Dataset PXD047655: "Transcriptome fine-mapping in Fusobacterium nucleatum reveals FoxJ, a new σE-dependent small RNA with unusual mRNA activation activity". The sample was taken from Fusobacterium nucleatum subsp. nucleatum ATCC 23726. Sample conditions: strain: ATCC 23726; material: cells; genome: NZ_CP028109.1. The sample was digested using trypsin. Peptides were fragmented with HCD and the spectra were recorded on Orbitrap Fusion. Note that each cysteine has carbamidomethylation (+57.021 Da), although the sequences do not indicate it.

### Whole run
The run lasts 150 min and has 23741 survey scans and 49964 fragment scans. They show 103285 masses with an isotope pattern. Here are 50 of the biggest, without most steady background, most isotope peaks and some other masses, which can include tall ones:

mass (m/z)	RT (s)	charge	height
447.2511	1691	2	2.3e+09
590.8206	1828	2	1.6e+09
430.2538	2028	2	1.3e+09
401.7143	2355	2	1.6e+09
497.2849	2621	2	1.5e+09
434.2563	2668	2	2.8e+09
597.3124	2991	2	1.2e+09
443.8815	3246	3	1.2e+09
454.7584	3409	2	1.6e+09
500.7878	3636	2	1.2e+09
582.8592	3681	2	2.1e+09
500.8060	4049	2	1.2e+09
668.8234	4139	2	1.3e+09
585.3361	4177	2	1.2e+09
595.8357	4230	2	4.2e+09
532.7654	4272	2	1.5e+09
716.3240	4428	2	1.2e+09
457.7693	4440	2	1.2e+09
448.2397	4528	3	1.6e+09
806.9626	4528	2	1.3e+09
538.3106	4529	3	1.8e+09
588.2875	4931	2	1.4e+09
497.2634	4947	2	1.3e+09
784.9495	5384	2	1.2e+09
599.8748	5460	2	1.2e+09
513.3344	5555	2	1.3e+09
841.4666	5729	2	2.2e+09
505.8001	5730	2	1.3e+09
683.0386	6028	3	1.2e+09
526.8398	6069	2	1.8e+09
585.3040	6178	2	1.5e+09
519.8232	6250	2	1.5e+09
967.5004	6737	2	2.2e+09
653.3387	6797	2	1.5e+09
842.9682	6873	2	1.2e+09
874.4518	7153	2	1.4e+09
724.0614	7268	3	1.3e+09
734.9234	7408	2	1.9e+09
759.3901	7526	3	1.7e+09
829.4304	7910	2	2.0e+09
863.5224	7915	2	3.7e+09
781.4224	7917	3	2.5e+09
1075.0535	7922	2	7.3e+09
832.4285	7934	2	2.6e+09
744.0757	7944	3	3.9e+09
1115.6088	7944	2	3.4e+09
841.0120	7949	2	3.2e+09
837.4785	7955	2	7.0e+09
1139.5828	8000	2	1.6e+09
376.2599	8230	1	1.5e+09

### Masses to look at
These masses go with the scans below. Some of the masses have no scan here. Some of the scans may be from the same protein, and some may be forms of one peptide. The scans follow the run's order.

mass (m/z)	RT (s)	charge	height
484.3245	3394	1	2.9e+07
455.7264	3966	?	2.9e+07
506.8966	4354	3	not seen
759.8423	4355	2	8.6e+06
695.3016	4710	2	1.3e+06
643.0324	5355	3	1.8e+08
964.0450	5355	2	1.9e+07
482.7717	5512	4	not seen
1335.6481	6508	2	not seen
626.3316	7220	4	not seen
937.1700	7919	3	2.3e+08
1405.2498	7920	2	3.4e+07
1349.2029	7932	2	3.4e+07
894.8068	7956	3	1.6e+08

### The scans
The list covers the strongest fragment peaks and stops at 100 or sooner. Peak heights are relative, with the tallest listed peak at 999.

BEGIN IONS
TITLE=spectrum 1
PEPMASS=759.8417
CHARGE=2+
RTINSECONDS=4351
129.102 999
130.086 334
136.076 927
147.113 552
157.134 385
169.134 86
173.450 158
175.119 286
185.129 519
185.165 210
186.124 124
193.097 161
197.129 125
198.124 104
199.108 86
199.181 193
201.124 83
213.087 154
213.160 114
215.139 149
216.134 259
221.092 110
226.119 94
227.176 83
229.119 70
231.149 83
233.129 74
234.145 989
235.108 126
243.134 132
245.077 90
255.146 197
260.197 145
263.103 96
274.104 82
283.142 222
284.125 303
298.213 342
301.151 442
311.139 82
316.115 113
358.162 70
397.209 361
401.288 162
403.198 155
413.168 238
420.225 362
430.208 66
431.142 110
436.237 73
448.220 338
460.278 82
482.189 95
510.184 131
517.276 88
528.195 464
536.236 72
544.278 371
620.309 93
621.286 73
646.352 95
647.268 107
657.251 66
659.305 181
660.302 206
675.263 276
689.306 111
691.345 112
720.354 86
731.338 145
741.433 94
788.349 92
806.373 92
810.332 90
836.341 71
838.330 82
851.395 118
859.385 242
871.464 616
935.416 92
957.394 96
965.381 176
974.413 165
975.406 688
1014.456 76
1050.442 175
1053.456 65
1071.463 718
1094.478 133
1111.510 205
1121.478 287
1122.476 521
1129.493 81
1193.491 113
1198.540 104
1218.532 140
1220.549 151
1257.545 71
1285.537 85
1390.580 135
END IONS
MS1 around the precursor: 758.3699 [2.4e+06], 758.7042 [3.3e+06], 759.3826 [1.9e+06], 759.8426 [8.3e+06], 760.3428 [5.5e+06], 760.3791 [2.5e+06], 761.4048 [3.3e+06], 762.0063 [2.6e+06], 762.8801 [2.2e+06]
Fragment assignments: 147.113 is y1; 234.145 is y2; 397.209 is y3; 544.278 is y4; 659.305 is y5; 788.349 is y6; 859.385 is y7; 974.413 is y8; 1071.463 is y9; 536.236 is y9(2+); 1218.532 is y10; 1390.580 is y12; 186.124 is b2; 301.151 is b3; 448.220 is b4; 660.302 is b6; 731.338 is b7; 975.406 is b9; 1122.476 is b10; 1285.537 is b11; 129.102 is y1-H2O; 130.086 is y1-NH3; 216.134 is y2-H2O; 1053.456 is y9-H2O; 283.142 is b3-H2O; 284.125 is b3-NH3; 430.208 is b4-H2O; 957.394 is b9-H2O; 420.225 is a4; 1094.478 is a10; 1257.545 is a11; 213.087 is int. PN(+0.98); 235.108 is int. DF-CO; 245.077 is int. ED; 263.103 is int. DF; 311.139 is int. FY; 316.115 is int. N(+0.98)AE; 413.168 is int. PN(+0.98)AE; 431.142 is int. N(+0.98)AED; 528.195 is int. PN(+0.98)AED; 675.263 is int. PN(+0.98)AEDF; 136.076 is immonium Y
Best hit: KGDFPN(+0.98)AEDFYSK (confidence 0.99)

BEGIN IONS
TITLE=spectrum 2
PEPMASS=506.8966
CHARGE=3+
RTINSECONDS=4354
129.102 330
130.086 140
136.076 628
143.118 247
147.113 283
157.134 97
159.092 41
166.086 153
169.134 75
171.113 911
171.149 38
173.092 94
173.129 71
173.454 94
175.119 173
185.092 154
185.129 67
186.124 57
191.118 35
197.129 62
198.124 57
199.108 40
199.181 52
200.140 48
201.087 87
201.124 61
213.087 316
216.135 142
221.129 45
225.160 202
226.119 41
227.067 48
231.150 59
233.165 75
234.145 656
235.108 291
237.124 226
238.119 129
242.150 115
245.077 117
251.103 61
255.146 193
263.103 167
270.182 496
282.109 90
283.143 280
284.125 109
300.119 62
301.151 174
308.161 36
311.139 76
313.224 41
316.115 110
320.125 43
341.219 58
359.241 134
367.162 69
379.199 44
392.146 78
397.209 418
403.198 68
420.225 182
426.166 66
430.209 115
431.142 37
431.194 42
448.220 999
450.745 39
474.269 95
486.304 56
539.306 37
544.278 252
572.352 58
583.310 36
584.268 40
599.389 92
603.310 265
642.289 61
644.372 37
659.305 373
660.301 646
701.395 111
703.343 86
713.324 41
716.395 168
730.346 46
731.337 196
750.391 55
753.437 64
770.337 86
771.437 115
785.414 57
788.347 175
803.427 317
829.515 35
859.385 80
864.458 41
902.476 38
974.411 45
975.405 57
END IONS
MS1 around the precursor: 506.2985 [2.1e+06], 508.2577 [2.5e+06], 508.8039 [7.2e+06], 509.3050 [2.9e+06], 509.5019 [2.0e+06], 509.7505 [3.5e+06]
Same neutral mass as scan 1, in a different charge state and at about the same time. Shared peaks include scan 1's y1, y2, y3, y4, y5, y6, y7 and y8.
Fragment assignments: 147.113 is y1; 234.145 is y2; 397.209 is y3; 199.108 is y3(2+); 544.278 is y4; 659.305 is y5; 788.347 is y6; 859.385 is y7; 974.411 is y8; 186.124 is b2; 301.151 is b3; 448.220 is b4; 660.301 is b6; 731.337 is b7; 975.405 is b9; 129.102 is y1-H2O; 130.086 is y1-NH3; 216.135 is y2-H2O; 379.199 is y3-H2O; 770.337 is y6-H2O; 283.143 is b3-H2O; 284.125 is b3-NH3; 430.209 is b4-H2O; 431.194 is b4-NH3; 642.289 is b6-H2O; 713.324 is b7-H2O; 420.225 is a4; 703.343 is a7; 173.092 is int. AE-CO; 185.092 is int. PN(+0.98)-CO; 201.087 is int. AE; 213.087 is int. PN(+0.98); 227.067 is int. ED-H2O; 235.108 is int. DF-CO; 245.077 is int. ED; 251.103 is int. YS; 263.103 is int. DF; 311.139 is int. FY; 316.115 is int. N(+0.98)AE; 320.125 is int. GDF; 392.146 is int. EDF; 426.166 is int. DFY; 431.142 is int. N(+0.98)AED; 136.076 is immonium Y
Best hit: KGDFPN(+0.98)AEDFYSK (confidence 0.99)

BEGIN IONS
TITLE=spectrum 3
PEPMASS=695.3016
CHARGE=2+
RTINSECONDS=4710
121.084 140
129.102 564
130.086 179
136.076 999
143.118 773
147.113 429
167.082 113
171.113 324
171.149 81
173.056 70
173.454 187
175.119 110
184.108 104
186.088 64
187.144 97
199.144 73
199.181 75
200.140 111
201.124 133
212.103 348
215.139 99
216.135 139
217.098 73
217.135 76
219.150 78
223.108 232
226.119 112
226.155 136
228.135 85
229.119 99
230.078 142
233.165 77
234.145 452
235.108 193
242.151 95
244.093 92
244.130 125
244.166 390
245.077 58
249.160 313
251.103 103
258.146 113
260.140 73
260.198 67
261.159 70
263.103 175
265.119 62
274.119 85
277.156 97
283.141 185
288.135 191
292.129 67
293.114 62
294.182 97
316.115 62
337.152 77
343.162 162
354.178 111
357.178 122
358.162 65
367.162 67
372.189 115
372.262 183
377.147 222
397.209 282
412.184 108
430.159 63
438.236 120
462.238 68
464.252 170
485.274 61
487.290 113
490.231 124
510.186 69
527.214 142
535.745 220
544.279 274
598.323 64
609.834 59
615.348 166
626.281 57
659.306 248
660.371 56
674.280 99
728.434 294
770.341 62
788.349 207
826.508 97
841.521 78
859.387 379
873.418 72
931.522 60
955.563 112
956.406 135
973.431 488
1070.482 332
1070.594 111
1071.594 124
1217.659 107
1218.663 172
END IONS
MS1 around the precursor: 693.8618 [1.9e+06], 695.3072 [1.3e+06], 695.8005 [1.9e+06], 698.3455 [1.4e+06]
Relative to scan 2, this peptide measures about 129.08 Da lighter. Recurring here: scan 2's y1, y2, y3, y4, y5, y6 and y7.
Fragment assignments: 147.113 is y1; 234.145 is y2; 397.209 is y3; 544.279 is y4; 659.306 is y5; 788.349 is y6; 859.387 is y7; 973.431 is y8; 1070.482 is y9; 535.745 is y9(2+); 173.056 is b2; 129.102 is y1-H2O; 130.086 is y1-NH3; 216.135 is y2-H2O; 770.341 is y6-H2O; 956.406 is y8-NH3; 292.129 is a3; 283.141 is int. PNA; 316.115 is int. AED; 412.184 is int. PNAE; 430.159 is int. NAED; 527.214 is int. PNAED; 674.280 is int. PNAEDF; 136.076 is immonium Y
Best hit: GDFPNAEDFYSK (confidence 0.99)
Probable second peptide in the scan: AVFDNLLQDKPK/2 at m/z 694.38, with 171.113 is b2; 244.166 is y2; 372.262 is y3; 487.290 is y4; 615.348 is y5; 728.434 is y6; 841.521 is y7; 955.563 is y8; 1070.594 is y9; 1217.659 is y10

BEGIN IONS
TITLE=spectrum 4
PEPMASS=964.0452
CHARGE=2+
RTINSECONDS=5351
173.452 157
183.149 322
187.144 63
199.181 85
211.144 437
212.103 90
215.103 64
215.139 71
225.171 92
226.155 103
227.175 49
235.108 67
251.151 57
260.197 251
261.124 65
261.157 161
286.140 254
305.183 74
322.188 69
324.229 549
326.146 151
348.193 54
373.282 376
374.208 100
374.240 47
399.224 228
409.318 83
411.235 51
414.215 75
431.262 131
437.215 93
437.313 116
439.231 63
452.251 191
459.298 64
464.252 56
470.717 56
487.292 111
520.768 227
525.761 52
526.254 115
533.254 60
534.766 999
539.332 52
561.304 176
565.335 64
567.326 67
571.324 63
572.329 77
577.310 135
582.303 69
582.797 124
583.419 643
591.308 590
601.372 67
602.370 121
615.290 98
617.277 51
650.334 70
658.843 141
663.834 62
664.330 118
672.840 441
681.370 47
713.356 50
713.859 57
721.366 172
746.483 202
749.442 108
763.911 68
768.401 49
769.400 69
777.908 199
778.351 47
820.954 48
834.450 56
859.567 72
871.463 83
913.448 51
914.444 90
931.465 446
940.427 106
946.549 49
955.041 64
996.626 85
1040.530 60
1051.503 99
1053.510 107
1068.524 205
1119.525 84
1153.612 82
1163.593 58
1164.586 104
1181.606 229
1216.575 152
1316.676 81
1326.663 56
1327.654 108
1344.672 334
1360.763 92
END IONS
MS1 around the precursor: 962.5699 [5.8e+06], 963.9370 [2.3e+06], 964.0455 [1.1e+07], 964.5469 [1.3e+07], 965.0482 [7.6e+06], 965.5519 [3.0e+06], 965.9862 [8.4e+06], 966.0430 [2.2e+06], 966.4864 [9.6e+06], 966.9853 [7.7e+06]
Fragment assignments: 260.197 is y2; 373.282 is y3; 583.419 is y5; 746.483 is y6; 859.567 is y7; 996.626 is y8; 1360.763 is y11; 226.155 is b2; 567.326 is b5; 681.370 is b6; 768.401 is b7; 931.465 is b8; 1068.524 is b9; 534.766 is b9(2+); 1181.606 is b10; 591.308 is b10(2+); 1344.672 is b11; 672.840 is b11(2+); 721.366 is b12(2+); 777.908 is b13(2+); 834.450 is b14(2+); 322.188 is b3-H2O; 437.215 is b4-NH3; 913.448 is b8-H2O; 914.444 is b8-NH3; 1051.503 is b9-NH3; 525.761 is b9-H2O(2+); 526.254 is b9-NH3(2+); 1163.593 is b10-H2O; 1164.586 is b10-NH3; 582.303 is b10-H2O(2+); 582.797 is b10-NH3(2+); 1326.663 is b11-H2O; 1327.654 is b11-NH3; 663.834 is b11-H2O(2+); 769.400 is b13-NH3(2+); 539.332 is a5; 1040.530 is a9; 1153.612 is a10; 1316.676 is a11; 955.041 is parent-H2O(2+); 183.149 is int. PI-CO; 199.181 is int. IL-CO; 211.144 is int. PI; 212.103 is int. PN; 227.175 is int. IL; 251.151 is int. HL; 261.124 is int. YP; 324.229 is int. PIL; 326.146 is int. PNN; 374.208 is int. LYP; 414.215 is int. YHL; 437.313 is int. PILL; 439.231 is int. PNNL; 487.292 is int. LYPI
Best hit: KPNNLNSYHLYPILLK (confidence 0.99)

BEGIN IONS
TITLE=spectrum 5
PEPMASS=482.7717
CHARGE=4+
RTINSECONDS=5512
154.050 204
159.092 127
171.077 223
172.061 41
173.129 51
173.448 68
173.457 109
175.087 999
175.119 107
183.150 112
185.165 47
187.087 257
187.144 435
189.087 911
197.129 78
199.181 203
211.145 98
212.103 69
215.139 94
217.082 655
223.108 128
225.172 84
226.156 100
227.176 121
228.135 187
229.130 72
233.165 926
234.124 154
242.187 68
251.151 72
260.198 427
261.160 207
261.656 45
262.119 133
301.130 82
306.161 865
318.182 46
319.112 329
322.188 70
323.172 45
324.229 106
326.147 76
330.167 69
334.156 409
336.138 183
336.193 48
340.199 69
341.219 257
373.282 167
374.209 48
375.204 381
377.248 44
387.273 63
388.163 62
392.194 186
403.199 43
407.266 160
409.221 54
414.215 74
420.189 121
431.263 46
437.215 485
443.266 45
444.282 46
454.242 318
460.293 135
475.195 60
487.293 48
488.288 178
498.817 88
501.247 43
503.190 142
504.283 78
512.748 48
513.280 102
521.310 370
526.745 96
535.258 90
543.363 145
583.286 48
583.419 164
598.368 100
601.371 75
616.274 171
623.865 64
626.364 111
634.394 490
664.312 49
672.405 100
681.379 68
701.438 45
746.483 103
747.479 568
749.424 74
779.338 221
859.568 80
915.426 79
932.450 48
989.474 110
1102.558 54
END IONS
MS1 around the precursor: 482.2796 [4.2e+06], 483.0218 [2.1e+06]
Compared with scan 4, the neutral mass is about 0.98 Da heavier. The peaks in common include scan 4's b2, y2, y3, y5, y6 and y7. Moved by the same mass, divided by the ion's charge: scan 4's b8 to 932.450, b9(2+) to 535.258.
Fragment assignments: 260.198 is y2; 373.282 is y3; 187.144 is y3(2+); 583.419 is y5; 746.483 is y6; 859.568 is y7; 498.817 is y8(2+); 623.865 is y10(2+); 681.379 is y11(2+); 226.156 is b2; 340.199 is b3; 454.242 is b4; 932.450 is b8; 535.258 is b9(2+); 242.187 is y2-H2O; 322.188 is b3-H2O; 323.172 is b3-NH3; 437.215 is b4-NH3; 915.426 is b8-NH3; 526.745 is b9-NH3(2+); 583.286 is b10-NH3(2+)
Best hit: KPNNLN(+0.98)SYHLYPILLK (confidence 0.99)

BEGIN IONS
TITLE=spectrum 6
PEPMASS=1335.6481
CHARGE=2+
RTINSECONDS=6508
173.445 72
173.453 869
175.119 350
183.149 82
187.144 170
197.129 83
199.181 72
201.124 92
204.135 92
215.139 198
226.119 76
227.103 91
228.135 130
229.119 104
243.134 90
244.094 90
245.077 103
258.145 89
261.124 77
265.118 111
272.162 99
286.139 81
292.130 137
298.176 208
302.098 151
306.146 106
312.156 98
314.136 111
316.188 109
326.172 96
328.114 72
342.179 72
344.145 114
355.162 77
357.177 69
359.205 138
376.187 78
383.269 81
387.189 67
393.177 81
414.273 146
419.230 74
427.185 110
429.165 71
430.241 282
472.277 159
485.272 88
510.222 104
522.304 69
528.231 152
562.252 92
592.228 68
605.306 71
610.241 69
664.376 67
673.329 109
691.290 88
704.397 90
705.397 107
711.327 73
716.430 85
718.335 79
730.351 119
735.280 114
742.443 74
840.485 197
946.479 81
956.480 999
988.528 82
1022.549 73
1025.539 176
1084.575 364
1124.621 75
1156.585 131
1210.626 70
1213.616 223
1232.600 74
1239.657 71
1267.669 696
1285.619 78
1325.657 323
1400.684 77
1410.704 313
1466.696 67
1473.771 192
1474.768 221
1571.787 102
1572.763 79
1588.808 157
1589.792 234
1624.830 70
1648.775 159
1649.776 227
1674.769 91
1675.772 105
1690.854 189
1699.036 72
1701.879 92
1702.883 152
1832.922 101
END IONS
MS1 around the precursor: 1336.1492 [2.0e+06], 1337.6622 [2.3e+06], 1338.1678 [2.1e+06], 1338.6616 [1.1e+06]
Fragment assignments: no assignments
Best hit: none found

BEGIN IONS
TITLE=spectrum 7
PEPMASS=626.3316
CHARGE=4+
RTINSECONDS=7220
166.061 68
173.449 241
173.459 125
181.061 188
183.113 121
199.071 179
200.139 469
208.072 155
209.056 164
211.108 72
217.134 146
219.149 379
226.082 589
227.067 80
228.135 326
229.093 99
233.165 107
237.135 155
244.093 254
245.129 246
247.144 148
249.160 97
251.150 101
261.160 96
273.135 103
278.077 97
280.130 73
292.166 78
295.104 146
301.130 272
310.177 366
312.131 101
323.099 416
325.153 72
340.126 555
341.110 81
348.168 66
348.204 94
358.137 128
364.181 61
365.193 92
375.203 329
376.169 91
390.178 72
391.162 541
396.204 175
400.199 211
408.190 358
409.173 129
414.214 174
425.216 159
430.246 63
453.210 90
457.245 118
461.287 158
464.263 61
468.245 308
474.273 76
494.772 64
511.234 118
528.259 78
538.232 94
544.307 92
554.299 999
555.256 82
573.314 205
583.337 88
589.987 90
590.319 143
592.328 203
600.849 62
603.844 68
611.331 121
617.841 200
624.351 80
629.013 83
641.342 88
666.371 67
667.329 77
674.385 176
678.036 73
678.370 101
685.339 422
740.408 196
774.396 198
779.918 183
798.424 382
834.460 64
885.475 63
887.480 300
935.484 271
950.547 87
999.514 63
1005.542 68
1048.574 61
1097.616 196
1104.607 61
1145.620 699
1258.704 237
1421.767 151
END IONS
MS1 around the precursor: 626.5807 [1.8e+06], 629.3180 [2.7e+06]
Fragment assignments: 310.177 is y2; 457.245 is y3; 554.299 is y4; 685.339 is y5; 798.424 is y6; 935.484 is y7; 468.245 is y7(2+); 1048.574 is y8; 1145.620 is y9; 573.314 is y9(2+); 1258.704 is y10; 1421.767 is y11; 779.918 is y12(2+); 629.013 is y15(3+); 678.036 is y16(3+); 244.093 is b2; 358.137 is b3; 292.166 is y2-H2O; 226.082 is b2-H2O; 227.067 is b2-NH3; 340.126 is b3-H2O; 341.110 is b3-NH3; 453.210 is b4-H2O; 348.204 is int. PLH; 365.193 is int. QVH; 375.203 is int. NIF; 376.169 is int. MPF; 400.199 is int. VHY; 408.190 is int. PFY; 414.214 is int. HYI; 461.287 is int. IPLH; 464.263 is int. VQVH; 474.273 is int. NIFV; 528.259 is int. QVHY; 592.328 is int. PLHLM; 678.370 is y16(3+) M+1
Best hit: ENNIFVQVHYIPLHLMPFYK (confidence 0.99)

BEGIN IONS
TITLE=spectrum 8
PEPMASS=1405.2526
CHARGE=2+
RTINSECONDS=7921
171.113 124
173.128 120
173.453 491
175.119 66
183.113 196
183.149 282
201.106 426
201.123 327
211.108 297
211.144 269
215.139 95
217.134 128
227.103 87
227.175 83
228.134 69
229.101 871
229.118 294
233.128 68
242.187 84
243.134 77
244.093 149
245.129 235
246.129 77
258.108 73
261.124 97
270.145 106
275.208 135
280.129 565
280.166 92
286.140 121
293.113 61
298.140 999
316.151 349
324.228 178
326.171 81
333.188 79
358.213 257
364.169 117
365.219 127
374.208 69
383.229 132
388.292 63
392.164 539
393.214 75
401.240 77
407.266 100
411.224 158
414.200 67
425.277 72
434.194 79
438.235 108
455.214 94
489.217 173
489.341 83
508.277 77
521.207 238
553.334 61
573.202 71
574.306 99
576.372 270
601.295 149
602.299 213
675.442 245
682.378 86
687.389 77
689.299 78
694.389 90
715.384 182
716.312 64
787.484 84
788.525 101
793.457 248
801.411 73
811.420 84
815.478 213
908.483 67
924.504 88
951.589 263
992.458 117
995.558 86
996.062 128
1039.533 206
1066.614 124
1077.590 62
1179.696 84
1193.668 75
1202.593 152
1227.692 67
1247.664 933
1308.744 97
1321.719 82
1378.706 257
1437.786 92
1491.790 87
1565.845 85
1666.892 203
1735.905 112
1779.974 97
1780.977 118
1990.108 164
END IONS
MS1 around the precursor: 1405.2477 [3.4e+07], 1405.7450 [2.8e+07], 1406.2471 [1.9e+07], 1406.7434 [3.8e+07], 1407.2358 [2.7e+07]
Fragment assignments: 275.208 is y2; 388.292 is y3; 489.341 is y4; 576.372 is y5; 675.442 is y6; 788.525 is y7; 951.589 is y8; 1066.614 is y9; 1179.696 is y10; 1308.744 is y11; 1437.786 is y12; 1565.845 is y13; 1666.892 is y14; 1779.974 is y15; 1990.108 is y17; 995.558 is y17(2+); 229.118 is b2; 316.151 is b3; 211.108 is b2-H2O; 298.140 is b3-H2O; 411.224 is b4-H2O; 508.277 is b5-H2O; 201.123 is a2; 324.228 is int. PIL; 374.208 is int. YPI; 392.164 is int. PMY; 401.240 is int. IVST; 425.277 is int. PILT; 489.217 is int. PMYP; 553.334 is int. PILTQ; 602.299 is int. PMYPI; 682.378 is int. PILTQE; 715.384 is int. PMYPIL; 996.062 is y17(2+) M+1; 1780.977 is y15 M+1
Best hit: EVSIPMYPILTQEELDYIVSTIKK (confidence 0.99)

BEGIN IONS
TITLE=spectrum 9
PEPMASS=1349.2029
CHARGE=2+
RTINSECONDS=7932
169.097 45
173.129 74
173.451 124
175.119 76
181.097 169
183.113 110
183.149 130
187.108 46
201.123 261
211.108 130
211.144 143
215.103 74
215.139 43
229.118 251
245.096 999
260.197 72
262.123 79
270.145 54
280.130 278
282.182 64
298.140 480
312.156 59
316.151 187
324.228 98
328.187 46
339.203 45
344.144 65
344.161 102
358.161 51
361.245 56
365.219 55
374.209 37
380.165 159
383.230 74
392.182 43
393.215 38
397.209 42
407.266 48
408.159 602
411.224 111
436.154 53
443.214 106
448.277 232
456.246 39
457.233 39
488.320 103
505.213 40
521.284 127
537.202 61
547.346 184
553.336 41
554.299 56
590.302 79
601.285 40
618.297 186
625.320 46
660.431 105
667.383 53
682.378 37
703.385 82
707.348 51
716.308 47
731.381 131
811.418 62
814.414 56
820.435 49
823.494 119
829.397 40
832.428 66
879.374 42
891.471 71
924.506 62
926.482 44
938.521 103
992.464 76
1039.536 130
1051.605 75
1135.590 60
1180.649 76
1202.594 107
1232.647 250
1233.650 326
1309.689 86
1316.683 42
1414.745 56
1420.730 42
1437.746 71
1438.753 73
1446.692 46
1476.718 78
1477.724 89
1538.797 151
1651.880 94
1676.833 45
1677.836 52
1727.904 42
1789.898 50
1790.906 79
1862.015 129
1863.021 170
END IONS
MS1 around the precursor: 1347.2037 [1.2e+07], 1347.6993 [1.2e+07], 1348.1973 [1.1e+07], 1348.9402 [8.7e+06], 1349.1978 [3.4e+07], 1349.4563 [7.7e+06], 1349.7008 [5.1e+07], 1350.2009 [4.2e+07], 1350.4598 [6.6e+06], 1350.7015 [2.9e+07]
Fragment assignments: 260.197 is y2; 361.245 is y3; 448.277 is y4; 547.346 is y5; 660.431 is y6; 823.494 is y7; 938.521 is y8; 1051.605 is y9; 1180.649 is y10; 1309.689 is y11; 1437.746 is y12; 1538.797 is y13; 1651.880 is y14; 1862.015 is y16; 229.118 is b2; 316.151 is b3; 1420.730 is y12-NH3; 211.108 is b2-H2O; 298.140 is b3-H2O; 411.224 is b4-H2O; 201.123 is a2; 324.228 is int. PIL; 358.161 is int. ELD; 374.209 is int. YPI; 392.182 is int. LDY; 408.159 is int. PM(+15.99)Y; 505.213 is int. PM(+15.99)YP; 553.336 is int. PILTQ; 618.297 is int. PM(+15.99)YPI; 682.378 is int. PILTQE; 731.381 is int. PM(+15.99)YPIL; 1438.753 is y12 M+1; 1863.021 is y16 M+1
Best hit: EVSIPM(+15.99)YPILTQEELDYIVSTIK (confidence 0.99)

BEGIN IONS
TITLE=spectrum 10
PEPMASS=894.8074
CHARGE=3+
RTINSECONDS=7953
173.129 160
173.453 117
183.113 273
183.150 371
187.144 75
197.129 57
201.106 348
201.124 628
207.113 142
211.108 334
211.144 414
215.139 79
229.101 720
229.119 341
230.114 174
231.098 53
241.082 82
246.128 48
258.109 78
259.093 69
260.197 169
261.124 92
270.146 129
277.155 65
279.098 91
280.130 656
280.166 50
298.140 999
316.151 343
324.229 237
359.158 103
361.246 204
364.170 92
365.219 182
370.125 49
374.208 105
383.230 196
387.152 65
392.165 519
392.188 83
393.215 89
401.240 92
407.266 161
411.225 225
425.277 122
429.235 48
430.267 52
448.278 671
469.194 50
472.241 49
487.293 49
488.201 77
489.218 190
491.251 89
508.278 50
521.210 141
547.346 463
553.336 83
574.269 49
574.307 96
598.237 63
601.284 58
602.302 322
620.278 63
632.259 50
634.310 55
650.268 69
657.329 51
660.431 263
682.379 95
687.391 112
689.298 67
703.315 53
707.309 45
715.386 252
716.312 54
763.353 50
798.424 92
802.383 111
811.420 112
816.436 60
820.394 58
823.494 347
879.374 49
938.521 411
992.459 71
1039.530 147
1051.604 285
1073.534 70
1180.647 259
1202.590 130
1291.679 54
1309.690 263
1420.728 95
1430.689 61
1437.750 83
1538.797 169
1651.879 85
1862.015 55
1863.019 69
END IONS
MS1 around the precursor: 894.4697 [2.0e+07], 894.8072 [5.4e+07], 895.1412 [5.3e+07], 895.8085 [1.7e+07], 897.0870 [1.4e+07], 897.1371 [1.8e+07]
Fragment assignments: 260.197 is y2; 361.246 is y3; 448.278 is y4; 547.346 is y5; 660.431 is y6; 823.494 is y7; 938.521 is y8; 1051.604 is y9; 1180.647 is y10; 1309.690 is y11; 1437.750 is y12; 1538.797 is y13; 1651.879 is y14; 1862.015 is y16; 229.119 is b2; 316.151 is b3; 429.235 is b4; 657.329 is b6; 820.394 is b7; 430.267 is y4-H2O; 1291.679 is y11-H2O; 1420.728 is y12-NH3; 211.108 is b2-H2O; 298.140 is b3-H2O; 411.225 is b4-H2O; 508.278 is b5-H2O; 802.383 is b7-H2O; 201.124 is a2; 401.240 is a4; 183.150 is int. IP-CO; 187.144 is int. LT-CO; 197.129 is int. LT-H2O; 201.106 is int. PM-CO; 211.144 is int. IP; 215.139 is int. LT; 229.101 is int. PM; 230.114 is int. TQ; 231.098 is int. EE-CO; 241.082 is int. EE-H2O; 258.109 is int. QE; 259.093 is int. EE; 261.124 is int. YP; 277.155 is int. YI; 279.098 is int. DY; 324.229 is int. PIL; 359.158 is int. TQE; 374.208 is int. YPI; 387.152 is int. QEE; 392.165 is int. PMY; 425.277 is int. PILT; 472.241 is int. LTQE; 487.293 is int. YPIL; 488.201 is int. TQEE; 489.218 is int. PMYP; 491.251 is int. DYIV; 553.336 is int. PILTQ; 602.302 is int. PMYPI; 682.379 is int. PILTQE; 715.386 is int. PMYPIL; 1863.019 is y16 M+1
Best hit: EVSIPMYPILTQEELDYIVSTIK at M+1 (confidence 0.99)

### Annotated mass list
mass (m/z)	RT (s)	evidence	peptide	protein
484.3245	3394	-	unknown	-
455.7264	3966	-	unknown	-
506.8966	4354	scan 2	KGDFPN(+0.98)AEDFYSK	pseC
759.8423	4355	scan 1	KGDFPN(+0.98)AEDFYSK	pseC
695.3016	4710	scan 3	GDFPNAEDFYSK	pseC
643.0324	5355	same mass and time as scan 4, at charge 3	KPNNLNSYHLYPILLK	pseC
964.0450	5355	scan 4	KPNNLNSYHLYPILLK	pseC
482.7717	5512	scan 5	KPNNLN(+0.98)SYHLYPILLK	pseC
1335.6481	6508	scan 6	unknown	-
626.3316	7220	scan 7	ENNIFVQVHYIPLHLMPFYK	pseC
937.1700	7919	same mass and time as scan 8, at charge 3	EVSIPMYPILTQEELDYIVSTIKK	pseC
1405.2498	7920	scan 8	EVSIPMYPILTQEELDYIVSTIKK	pseC
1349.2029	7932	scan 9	EVSIPM(+15.99)YPILTQEELDYIVSTIK	pseC
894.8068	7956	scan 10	EVSIPMYPILTQEELDYIVSTIK at M+1	pseC

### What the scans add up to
- Scans 1, 2, 3, 4, 5, 7, 8, 9 and 10: 6 peptides of UDP-4-keto-6-deoxy-N-acetylglucosamine 4-aminotransferase (pseC, D5RFF7). These scans cover residues 302-317, 331-350 and 357-393 of its 400 residues.